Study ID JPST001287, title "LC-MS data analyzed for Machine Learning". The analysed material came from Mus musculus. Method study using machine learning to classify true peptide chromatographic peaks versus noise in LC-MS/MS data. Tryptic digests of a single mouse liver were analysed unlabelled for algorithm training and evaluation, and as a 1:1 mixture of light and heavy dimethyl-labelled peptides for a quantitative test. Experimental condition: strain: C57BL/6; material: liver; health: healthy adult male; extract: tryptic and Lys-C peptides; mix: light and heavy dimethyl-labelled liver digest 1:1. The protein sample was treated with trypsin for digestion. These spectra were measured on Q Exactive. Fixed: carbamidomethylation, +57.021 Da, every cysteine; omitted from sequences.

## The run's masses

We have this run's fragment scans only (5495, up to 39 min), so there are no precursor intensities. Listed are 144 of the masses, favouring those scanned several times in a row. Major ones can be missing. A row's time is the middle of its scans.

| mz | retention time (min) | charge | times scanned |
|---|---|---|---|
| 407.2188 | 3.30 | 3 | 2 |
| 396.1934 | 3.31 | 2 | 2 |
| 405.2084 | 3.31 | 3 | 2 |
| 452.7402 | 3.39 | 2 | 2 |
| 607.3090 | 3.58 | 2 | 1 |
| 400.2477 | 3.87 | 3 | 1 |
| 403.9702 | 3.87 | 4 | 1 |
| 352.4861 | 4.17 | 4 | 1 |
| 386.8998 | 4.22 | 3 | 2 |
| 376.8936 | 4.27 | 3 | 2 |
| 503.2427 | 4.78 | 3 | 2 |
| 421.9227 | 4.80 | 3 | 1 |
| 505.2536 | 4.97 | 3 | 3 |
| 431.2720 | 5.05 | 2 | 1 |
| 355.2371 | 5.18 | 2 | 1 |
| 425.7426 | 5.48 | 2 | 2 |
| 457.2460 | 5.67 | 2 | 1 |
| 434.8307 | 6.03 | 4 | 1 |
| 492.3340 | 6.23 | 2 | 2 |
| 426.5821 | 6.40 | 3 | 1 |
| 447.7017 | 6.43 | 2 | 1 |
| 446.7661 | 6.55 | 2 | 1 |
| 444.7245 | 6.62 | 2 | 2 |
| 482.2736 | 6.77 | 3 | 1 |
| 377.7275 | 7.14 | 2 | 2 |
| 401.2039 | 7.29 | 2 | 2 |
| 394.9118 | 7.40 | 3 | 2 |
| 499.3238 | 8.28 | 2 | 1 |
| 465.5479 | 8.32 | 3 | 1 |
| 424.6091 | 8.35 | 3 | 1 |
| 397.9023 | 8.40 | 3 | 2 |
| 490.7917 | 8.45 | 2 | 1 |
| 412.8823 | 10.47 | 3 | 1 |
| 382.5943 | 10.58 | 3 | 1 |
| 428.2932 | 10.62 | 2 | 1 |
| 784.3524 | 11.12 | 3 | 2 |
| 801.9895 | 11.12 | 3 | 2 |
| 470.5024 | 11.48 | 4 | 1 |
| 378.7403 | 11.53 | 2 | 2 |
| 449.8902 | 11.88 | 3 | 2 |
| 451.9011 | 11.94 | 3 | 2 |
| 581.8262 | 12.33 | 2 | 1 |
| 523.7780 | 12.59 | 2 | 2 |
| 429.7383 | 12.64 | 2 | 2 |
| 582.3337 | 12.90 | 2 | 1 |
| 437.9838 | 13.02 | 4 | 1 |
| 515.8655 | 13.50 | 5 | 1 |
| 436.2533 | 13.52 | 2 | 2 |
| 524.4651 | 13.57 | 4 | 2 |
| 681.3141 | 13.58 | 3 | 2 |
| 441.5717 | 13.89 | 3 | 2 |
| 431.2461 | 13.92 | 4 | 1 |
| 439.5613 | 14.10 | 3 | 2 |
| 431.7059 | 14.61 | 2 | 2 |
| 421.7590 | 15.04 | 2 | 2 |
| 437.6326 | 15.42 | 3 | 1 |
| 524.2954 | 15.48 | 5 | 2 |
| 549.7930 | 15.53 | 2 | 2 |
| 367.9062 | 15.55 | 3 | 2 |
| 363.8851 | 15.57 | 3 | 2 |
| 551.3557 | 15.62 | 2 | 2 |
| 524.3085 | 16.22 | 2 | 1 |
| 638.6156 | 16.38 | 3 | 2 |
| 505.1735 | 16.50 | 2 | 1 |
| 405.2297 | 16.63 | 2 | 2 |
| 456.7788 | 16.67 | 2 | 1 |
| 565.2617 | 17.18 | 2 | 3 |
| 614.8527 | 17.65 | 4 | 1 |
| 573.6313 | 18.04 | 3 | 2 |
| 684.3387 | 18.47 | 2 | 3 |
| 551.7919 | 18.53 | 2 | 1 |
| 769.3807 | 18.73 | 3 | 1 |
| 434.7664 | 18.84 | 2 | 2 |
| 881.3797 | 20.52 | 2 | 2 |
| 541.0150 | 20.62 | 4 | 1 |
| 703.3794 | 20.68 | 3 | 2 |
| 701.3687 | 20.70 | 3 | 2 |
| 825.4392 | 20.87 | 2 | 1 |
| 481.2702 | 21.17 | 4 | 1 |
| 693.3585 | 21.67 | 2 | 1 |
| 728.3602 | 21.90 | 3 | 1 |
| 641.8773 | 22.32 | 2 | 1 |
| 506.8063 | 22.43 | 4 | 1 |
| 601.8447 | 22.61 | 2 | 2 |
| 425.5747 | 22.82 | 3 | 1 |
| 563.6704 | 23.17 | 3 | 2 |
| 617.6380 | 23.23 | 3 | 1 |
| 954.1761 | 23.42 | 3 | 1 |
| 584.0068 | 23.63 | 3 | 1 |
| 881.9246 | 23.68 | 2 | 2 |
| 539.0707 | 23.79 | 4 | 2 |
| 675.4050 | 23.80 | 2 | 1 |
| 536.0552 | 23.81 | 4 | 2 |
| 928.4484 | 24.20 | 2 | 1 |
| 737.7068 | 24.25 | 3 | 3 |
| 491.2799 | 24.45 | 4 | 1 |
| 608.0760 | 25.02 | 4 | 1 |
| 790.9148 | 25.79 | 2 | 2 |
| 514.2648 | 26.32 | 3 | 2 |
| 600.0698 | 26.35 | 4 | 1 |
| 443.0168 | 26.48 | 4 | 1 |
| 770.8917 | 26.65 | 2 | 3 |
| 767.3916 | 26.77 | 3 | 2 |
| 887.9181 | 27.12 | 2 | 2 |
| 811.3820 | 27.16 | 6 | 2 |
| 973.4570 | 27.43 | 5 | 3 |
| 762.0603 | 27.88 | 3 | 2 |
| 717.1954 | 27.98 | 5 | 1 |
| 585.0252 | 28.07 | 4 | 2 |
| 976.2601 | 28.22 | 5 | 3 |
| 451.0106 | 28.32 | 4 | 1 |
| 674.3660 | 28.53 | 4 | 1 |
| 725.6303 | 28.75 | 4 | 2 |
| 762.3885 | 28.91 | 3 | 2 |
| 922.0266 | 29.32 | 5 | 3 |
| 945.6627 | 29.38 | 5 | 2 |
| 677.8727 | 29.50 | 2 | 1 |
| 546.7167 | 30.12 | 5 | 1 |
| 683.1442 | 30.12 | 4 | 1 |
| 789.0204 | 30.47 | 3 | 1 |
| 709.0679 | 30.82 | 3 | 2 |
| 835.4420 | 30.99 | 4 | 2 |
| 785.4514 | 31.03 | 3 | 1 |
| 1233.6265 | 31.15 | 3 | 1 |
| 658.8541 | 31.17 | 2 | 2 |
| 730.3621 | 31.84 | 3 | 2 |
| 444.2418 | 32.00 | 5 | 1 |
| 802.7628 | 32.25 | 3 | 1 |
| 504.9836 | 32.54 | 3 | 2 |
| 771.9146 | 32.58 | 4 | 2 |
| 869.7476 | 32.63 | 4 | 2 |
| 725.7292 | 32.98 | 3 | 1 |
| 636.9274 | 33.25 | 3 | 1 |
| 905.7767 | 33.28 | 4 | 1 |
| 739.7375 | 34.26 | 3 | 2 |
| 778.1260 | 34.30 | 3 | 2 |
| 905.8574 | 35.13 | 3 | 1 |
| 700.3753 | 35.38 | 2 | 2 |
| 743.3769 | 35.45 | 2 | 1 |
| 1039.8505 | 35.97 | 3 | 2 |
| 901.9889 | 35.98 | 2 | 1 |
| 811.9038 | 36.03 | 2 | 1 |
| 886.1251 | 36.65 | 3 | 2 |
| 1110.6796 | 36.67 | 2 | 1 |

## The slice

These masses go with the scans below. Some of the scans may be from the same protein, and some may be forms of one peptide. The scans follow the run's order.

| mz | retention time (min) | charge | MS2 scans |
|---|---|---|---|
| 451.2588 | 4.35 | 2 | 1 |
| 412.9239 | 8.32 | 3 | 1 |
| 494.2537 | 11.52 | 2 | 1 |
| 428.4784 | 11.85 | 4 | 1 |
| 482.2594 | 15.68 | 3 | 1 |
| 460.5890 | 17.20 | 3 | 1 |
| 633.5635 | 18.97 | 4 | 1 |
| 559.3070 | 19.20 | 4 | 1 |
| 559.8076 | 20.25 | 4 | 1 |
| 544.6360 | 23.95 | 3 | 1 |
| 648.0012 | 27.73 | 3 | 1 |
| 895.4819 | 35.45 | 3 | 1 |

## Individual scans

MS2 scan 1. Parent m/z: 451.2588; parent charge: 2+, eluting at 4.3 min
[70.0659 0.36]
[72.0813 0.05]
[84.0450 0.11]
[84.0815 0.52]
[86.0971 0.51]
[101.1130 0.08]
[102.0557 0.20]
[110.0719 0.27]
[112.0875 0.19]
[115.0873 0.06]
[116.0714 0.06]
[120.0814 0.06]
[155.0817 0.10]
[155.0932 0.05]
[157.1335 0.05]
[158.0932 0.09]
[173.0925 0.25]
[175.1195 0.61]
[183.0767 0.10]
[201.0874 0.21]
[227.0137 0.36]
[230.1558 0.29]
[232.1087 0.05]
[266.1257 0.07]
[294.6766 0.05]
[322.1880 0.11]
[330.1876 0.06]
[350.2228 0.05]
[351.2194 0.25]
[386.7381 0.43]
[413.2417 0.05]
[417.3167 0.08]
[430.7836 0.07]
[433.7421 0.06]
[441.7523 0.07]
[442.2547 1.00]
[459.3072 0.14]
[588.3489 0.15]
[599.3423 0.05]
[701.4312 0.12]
Assigned peaks:
- y1, 175.1195
- y3, 459.3072
- y4, 588.3489
- y4++, 294.6766
- y5, 701.4312
- y5++, 351.2194
- y6++, 386.7381
- b2, 201.0874
- b5, 599.3423
- y1-NH3, 158.0932
- b2-H2O, 183.0767
- a1, 102.0557
- a2, 173.0925
- precursor-H2O++, 442.2547
- imm(E-H2O), 84.0450
- imm(L/I), 86.0971
- imm(R-NH3), 112.0875
Proposed sequence: EALEK[+28.0313]QR (90%)
Source protein: Sarcosine dehydrogenase, mitochondrial (Sardh, Q99LB7) (or a close relative)

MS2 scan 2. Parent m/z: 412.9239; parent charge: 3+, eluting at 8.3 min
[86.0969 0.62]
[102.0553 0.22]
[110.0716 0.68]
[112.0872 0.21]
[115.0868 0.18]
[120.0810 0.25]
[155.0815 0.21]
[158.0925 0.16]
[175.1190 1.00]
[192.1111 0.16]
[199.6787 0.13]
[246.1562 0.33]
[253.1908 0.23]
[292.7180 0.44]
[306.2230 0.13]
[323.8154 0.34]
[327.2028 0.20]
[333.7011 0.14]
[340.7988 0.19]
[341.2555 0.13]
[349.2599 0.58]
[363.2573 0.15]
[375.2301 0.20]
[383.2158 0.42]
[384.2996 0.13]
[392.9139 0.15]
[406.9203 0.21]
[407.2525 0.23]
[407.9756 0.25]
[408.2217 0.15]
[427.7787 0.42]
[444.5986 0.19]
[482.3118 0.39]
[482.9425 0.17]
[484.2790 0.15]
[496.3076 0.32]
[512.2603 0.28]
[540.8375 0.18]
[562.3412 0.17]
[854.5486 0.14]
Assigned peaks:
- y1, 175.1190
- y2, 246.1562
- y3, 383.2158
- y3++, 192.1111
- y4, 512.2603
- y7++, 484.2790
- y8++, 562.3412
- y8+++, 375.2301
- b5++, 363.2573
- b6, 854.5486
- b6++, 427.7787
- b7++, 496.3076
- y1-NH3, 158.0925
- b2-NH3, 253.1908
- precursor-H2O+++, 406.9203
- precursor-NH3+++, 407.2525
- imm(L/I), 86.0969
- imm(E), 102.0553
- imm(H), 110.0716
- imm(R-NH3), 112.0872
Proposed sequence: IK[+28.0313]K[+28.0313]WLEHAR (90%)
Source protein: Delta-1-pyrroline-5-carboxylate dehydrogenase, mitochondrial (Aldh4a1, Q8CHT0)

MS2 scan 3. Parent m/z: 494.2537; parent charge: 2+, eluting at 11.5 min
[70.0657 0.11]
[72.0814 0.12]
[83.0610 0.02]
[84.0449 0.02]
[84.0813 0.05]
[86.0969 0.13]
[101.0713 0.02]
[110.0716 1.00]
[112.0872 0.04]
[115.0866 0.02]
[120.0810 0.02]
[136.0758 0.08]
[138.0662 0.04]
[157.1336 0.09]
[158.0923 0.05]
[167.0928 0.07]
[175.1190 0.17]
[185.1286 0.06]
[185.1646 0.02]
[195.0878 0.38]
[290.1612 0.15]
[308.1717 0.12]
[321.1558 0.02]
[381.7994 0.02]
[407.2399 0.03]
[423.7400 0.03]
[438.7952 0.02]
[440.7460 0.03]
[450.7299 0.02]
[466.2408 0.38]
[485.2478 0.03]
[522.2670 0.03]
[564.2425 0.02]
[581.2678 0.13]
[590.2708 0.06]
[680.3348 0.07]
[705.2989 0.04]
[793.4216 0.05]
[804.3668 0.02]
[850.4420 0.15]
Assigned peaks:
- y1, 175.1190
- y4, 466.2408
- y5, 581.2678
- y6, 680.3348
- y7, 793.4216
- y8, 850.4420
- b2, 195.0878
- b3, 308.1717
- b4, 407.2399
- b5, 522.2670
- y1-NH3, 158.0923
- y2-NH3, 321.1558
- y5-NH3, 564.2425
- b3-H2O, 290.1612
- a2, 167.0928
- precursor-H2O++, 485.2478
- imm(V), 72.0814
- imm(L/I), 86.0969
- imm(H), 110.0716
- imm(R-NH3), 112.0872
- imm(Y), 136.0758
Proposed sequence: HGLVN[+0.9840]AGYR (99%)
Source protein: Sarcosine dehydrogenase, mitochondrial (Sardh, Q99LB7)

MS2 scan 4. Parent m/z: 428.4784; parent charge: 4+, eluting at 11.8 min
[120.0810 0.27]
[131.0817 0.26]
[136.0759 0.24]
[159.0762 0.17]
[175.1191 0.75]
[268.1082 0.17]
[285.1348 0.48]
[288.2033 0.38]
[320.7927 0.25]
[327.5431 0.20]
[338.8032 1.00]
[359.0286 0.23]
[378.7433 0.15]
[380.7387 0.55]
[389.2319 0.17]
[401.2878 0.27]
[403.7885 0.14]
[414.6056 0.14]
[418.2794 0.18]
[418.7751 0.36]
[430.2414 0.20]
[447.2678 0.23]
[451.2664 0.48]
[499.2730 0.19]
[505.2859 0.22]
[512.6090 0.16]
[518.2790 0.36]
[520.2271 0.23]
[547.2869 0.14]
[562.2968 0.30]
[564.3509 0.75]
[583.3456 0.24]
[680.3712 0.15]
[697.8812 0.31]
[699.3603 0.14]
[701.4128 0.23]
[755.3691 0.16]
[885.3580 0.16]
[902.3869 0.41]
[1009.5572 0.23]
Assigned peaks:
- y1, 175.1191
- y2, 288.2033
- y3, 401.2878
- y4, 564.3509
- y5, 701.4128
- y9, 1009.5572
- y9++, 505.2859
- y10++, 583.3456
- y10+++, 389.2319
- y12++, 697.8812
- y13+++, 499.2730
- y14+++, 518.2790
- y15+++, 547.2869
- b2, 159.0762
- a2, 131.0817
- imm(Y), 136.0759
Proposed sequence: ASGTNDK[+28.0313]PGGPHYILR (90%)
Source protein: Delta-1-pyrroline-5-carboxylate dehydrogenase, mitochondrial (Aldh4a1, Q8CHT0)

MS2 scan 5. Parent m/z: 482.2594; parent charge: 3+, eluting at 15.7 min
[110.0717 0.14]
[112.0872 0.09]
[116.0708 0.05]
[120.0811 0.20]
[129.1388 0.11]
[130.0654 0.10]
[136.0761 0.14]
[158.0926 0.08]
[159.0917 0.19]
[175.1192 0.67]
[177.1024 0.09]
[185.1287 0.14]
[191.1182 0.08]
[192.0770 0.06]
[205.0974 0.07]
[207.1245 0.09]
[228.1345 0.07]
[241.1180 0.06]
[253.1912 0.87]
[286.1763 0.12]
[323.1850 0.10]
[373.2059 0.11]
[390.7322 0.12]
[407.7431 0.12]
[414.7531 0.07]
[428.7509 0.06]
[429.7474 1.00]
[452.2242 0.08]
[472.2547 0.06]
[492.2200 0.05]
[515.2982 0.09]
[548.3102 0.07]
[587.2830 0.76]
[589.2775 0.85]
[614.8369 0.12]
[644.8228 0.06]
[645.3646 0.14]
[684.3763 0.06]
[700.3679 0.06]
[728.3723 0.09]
Assigned peaks:
- y1, 175.1192
- y4, 492.2200
- y5, 589.2775
- y6++, 373.2059
- y7++, 429.7474
- y10++, 644.8228
- b2, 286.1763
- b3, 472.2547
- b4, 587.2830
- b5, 700.3679
- b6++, 428.7509
- y1-NH3, 158.0926
- y6-NH3, 728.3723
- a1, 129.1388
- imm(R-NH3), 112.0872
- imm(W), 159.0917
Proposed sequence: K[+28.0313]EWDLK[+28.0313]PMADR (60%); or [+28.0313]-KEWDLK[+28.0313]PMADR (30%)
Too few site-determining ions to place the modification firmly.
Source protein: Delta-1-pyrroline-5-carboxylate dehydrogenase, mitochondrial (Aldh4a1, Q8CHT0)

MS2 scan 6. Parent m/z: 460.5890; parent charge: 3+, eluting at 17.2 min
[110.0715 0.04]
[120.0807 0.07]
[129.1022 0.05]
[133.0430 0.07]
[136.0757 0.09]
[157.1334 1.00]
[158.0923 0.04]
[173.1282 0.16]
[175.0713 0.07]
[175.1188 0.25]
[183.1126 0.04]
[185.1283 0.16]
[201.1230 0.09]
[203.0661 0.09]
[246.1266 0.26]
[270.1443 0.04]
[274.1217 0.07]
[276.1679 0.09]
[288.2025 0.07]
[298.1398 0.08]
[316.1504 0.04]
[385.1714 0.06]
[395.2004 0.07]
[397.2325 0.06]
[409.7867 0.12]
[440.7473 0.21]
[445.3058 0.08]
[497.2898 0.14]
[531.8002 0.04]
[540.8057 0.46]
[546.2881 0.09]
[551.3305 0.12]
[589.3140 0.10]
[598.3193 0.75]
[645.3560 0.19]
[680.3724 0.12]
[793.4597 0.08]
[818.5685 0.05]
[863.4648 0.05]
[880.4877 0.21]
Assigned peaks:
- y1, 175.1188
- y3, 395.2004
- y4, 551.3305
- y4++, 276.1679
- y5, 680.3724
- y6, 793.4597
- y6++, 397.2325
- y7, 880.4877
- y7++, 440.7473
- y8++, 497.2898
- y9++, 540.8057
- y10++, 598.3193
- b2, 185.1283
- y1-NH3, 158.0923
- y7-NH3, 863.4648
- y9-H2O++, 531.8002
- y10-H2O++, 589.3140
- a2, 157.1334
- internal SL-CO, 173.1282
- internal DS-CO, 175.0713
- internal SL-H2O, 183.1126
- internal SL, 201.1230
- internal DS, 203.0661
- internal IDS-H2O, 298.1398
- internal IDS, 316.1504
- imm(Y), 136.0757
Proposed sequence: AIDSLSIEK[+28.0313]GYR (90%)
Source protein: Sarcosine dehydrogenase, mitochondrial (Sardh, Q99LB7)

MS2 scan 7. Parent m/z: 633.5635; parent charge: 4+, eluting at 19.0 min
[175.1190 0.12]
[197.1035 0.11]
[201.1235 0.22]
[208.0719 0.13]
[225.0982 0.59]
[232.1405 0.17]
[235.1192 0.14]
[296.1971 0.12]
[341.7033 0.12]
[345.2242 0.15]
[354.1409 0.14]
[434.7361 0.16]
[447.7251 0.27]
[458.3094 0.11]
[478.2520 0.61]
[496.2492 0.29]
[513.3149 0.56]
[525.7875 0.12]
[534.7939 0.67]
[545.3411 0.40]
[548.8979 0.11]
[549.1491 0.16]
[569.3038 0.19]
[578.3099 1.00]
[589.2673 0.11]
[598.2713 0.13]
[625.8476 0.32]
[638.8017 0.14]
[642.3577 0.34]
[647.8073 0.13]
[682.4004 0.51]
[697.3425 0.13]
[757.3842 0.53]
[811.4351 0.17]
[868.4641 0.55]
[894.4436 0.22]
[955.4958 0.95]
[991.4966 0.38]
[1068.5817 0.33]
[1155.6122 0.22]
Assigned peaks:
- y1, 175.1190
- y2, 232.1405
- y5, 513.3149
- y6, 642.3577
- y7, 757.3842
- y8, 894.4436
- y8++, 447.7251
- y9, 991.4966
- y9++, 496.2492
- b2, 225.0982
- b3, 354.1409
- b10++, 598.2713
- b11++, 647.8073
- b12++, 697.3425
- y17-H2O++, 955.4958
- b10-H2O++, 589.2673
- b11-H2O++, 638.8017
- a2, 197.1035
- internal PH, 235.1192
Proposed sequence: SHESYAK[+28.0313]NYSVVFPHDEPLAGR (80%)
Source protein: Sarcosine dehydrogenase, mitochondrial (Sardh, Q99LB7), if the peptide is right

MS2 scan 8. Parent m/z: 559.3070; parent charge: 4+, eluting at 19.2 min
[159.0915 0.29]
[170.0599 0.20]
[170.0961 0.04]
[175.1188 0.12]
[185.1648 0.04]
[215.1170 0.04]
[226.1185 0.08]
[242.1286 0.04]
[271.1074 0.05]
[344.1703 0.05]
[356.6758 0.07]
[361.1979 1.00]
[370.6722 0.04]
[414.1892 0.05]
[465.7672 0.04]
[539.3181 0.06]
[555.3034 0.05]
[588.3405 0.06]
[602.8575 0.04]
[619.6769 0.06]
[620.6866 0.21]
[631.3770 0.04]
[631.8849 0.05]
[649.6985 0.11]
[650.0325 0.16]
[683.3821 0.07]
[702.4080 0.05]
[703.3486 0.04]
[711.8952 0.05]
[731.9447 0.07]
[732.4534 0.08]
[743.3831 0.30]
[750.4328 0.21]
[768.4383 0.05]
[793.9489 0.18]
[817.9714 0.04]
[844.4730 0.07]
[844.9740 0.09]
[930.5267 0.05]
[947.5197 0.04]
Assigned peaks:
- y1, 175.1188
- y2, 361.1979
- y6, 743.3831
- y11++, 711.8952
- y12++, 768.4383
- y13++, 817.9714
- y14+++, 588.3405
- y15++, 930.5267
- y15+++, 620.6866
- y15++++, 465.7672
- y16+++, 649.6985
- y17+++, 683.3821
- y2-NH3, 344.1703
- internal PQ, 226.1185
- imm(W), 159.0915
- y16+++ iso1, 650.0325
Proposed sequence: WTSPQVIK[+28.0313]ETHK[+28.0313]PLGDWR (85%)
Source protein: Delta-1-pyrroline-5-carboxylate dehydrogenase, mitochondrial (Aldh4a1, Q8CHT0)

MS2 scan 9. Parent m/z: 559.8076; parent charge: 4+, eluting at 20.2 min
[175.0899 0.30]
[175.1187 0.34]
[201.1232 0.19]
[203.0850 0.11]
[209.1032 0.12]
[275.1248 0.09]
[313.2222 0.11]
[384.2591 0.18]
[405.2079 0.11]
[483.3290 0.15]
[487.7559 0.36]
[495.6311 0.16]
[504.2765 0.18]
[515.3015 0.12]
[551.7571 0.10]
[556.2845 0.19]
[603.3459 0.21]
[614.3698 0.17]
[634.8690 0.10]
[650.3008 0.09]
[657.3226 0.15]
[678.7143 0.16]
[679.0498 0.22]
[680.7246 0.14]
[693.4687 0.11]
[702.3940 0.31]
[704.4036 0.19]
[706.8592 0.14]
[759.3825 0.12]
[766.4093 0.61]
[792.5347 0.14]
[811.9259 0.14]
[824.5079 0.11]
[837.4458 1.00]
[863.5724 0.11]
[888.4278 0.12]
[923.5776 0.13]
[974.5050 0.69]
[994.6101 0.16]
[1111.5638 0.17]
Assigned peaks:
- y1, 175.1187
- y3, 405.2079
- y4, 504.2765
- y5, 603.3459
- y6, 766.4093
- y7, 837.4458
- y8, 974.5050
- y8++, 487.7559
- y9, 1111.5638
- y9++, 556.2845
- y11++, 657.3226
- y12++, 706.8592
- y14++, 811.9259
- y18+++, 678.7143
- y19+++, 702.3940
- b2, 203.0850
- b5, 515.3015
- b6, 614.3698
- b8, 824.5079
- b9, 923.5776
- b10, 994.6101
- a2, 175.0899
- internal VT, 201.1232
- internal HA, 209.1032
- internal HH, 275.1248
- internal GVK[+28.0313], 313.2222
- internal AGVK[+28.0313], 384.2591
- y18+++ iso1, 679.0498
Proposed sequence: MAGVK[+28.0313]VPLVAMHHAYVVTER (85%)
Source protein: Sarcosine dehydrogenase, mitochondrial (Sardh, Q99LB7)

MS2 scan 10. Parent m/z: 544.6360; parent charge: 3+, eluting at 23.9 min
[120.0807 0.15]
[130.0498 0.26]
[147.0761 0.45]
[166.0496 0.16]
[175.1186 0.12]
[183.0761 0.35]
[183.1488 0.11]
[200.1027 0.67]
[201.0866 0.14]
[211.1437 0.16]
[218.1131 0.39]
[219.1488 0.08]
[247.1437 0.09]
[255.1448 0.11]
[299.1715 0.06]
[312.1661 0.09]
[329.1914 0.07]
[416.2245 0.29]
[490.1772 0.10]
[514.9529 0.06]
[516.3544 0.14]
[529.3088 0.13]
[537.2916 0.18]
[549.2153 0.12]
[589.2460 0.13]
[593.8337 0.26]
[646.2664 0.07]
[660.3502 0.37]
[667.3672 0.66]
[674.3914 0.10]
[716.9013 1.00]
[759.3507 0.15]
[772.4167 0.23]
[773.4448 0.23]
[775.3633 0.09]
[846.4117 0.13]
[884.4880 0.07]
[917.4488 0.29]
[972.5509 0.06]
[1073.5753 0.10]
Assigned peaks:
- y1, 175.1186
- y3, 329.1914
- y4, 416.2245
- y5, 529.3088
- y6, 660.3502
- y8, 846.4117
- y9, 917.4488
- y10, 1073.5753
- y10++, 537.2916
- y11++, 593.8337
- y12++, 667.3672
- y13++, 716.9013
- b2, 200.1027
- b3, 299.1715
- b9, 972.5509
- y2-NH3, 255.1448
- y3-NH3, 312.1661
- y14-NH3++, 772.4167
- b2-NH3, 183.0761
- internal VF-CO, 219.1488
- internal VF, 247.1437
- internal VFLK[+28.0313], 516.3544
- imm(F), 120.0807
Proposed sequence: AQVFLK[+28.0313]AADMLSGPR (90%)
Source protein: Delta-1-pyrroline-5-carboxylate dehydrogenase, mitochondrial (Aldh4a1, Q8CHT0)

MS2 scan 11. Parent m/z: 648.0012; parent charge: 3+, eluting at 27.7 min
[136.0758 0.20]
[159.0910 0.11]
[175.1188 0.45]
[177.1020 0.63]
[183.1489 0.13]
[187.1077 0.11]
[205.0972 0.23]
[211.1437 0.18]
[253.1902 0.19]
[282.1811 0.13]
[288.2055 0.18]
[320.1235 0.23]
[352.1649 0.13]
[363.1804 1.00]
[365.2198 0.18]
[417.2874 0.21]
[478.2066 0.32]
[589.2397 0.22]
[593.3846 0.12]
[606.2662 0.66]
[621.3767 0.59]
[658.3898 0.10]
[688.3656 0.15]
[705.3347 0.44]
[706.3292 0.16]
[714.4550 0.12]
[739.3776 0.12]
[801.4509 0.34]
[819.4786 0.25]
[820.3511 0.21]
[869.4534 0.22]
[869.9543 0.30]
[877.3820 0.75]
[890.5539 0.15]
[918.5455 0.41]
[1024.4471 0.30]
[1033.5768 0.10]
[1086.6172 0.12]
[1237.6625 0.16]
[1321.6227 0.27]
Assigned peaks:
- y1, 175.1188
- y3, 363.1804
- y4, 478.2066
- y5, 606.2662
- y6, 705.3347
- y8, 877.3820
- y9, 1024.4471
- y12, 1321.6227
- y13++, 739.3776
- y15++, 869.4534
- b2, 205.0972
- b3, 352.1649
- b5, 621.3767
- b7, 819.4786
- b8, 918.5455
- b11, 1237.6625
- y5-NH3, 589.2397
- a2, 177.1020
- a5, 593.3846
- a8, 890.5539
- internal FGD, 320.1235
- internal FIK[+28.0313], 417.2874
- y15++ iso1, 869.9543
Proposed sequence: GFFIK[+28.0313]PTVFGDVQDGMR (90%)
Source protein: Aldehyde dehydrogenase X, mitochondrial (Aldh1b1, Q9CZS1)

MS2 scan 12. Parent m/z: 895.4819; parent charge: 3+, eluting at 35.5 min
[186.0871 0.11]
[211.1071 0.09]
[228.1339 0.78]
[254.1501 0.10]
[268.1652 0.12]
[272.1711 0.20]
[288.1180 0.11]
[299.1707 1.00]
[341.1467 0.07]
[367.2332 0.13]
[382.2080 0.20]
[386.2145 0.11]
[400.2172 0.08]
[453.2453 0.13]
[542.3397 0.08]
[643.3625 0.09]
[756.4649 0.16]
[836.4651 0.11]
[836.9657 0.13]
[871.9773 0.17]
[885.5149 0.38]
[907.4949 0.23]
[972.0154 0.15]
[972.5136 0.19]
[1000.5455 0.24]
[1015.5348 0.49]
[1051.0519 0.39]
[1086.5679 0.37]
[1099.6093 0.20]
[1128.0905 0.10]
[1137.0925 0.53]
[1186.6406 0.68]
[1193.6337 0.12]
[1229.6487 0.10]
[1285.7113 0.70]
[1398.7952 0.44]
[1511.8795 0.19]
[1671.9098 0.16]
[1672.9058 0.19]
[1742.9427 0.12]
Assigned peaks:
- y2, 272.1711
- y3, 386.2145
- y4, 542.3397
- y6, 756.4649
- y7, 885.5149
- y8, 1000.5455
- y9, 1099.6093
- y10, 1186.6406
- y11, 1285.7113
- y11++, 643.3625
- y12, 1398.7952
- y13, 1511.8795
- y14, 1671.9098
- y14++, 836.4651
- y15, 1742.9427
- y15++, 871.9773
- y16++, 907.4949
- y17++, 972.0154
- y18++, 1015.5348
- y19++, 1051.0519
- y20++, 1086.5679
- y21++, 1137.0925
- y22++, 1193.6337
- b2, 228.1339
- b3, 299.1707
- y21-H2O++, 1128.0905
- b2-NH3, 211.1071
- internal NA, 186.0871
- internal ASE, 288.1180
- internal NALT, 400.2172
- y14++ iso1, 836.9657
- y17++ iso1, 972.5136
- y14 iso1, 1672.9058
Proposed sequence: INALTAASEAACLIVSVDETIK[+28.0313]NPR (90%)
Source protein: T-complex protein 1 subunit eta (Cct7, P80313)

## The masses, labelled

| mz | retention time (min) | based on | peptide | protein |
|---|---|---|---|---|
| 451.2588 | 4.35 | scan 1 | EALEK[+28.0313]QR | Sardh (or a close relative) |
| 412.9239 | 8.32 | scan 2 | IK[+28.0313]K[+28.0313]WLEHAR | Aldh4a1 |
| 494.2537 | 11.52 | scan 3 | HGLVN[+0.9840]AGYR | Sardh |
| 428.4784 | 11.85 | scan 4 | ASGTNDK[+28.0313]PGGPHYILR | Aldh4a1 |
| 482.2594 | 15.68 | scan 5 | K[+28.0313]EWDLK[+28.0313]PMADR (site uncertain) | Aldh4a1 |
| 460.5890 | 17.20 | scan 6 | AIDSLSIEK[+28.0313]GYR | Sardh |
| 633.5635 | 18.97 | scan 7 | SHESYAK[+28.0313]NYSVVFPHDEPLAGR (uncertain) | Sardh, if the peptide is right |
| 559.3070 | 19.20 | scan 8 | WTSPQVIK[+28.0313]ETHK[+28.0313]PLGDWR | Aldh4a1 |
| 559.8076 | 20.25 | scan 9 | MAGVK[+28.0313]VPLVAMHHAYVVTER | Sardh |
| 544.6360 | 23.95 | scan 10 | AQVFLK[+28.0313]AADMLSGPR | Aldh4a1 |
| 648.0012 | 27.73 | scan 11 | GFFIK[+28.0313]PTVFGDVQDGMR | Aldh1b1 |
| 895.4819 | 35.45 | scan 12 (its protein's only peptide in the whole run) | INALTAASEAACLIVSVDETIK[+28.0313]NPR | Cct7 (rests on one peptide) |

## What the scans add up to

- Scans 1, 3, 6 and 9: 4 peptides of Sarcosine dehydrogenase, mitochondrial (Sardh, Q99LB7). These scans cover residues 282-301, 759-779 and 812-818 of its 919 residues. 1 of the peptides could also come from a close relative. Scan 7 may belong here too.
- Scans 2, 4, 5, 8 and 10: 5 peptides of Delta-1-pyrroline-5-carboxylate dehydrogenase, mitochondrial (Aldh4a1, Q8CHT0). These scans cover residues 113-138, 399-407 and 524-557 of its 562 residues.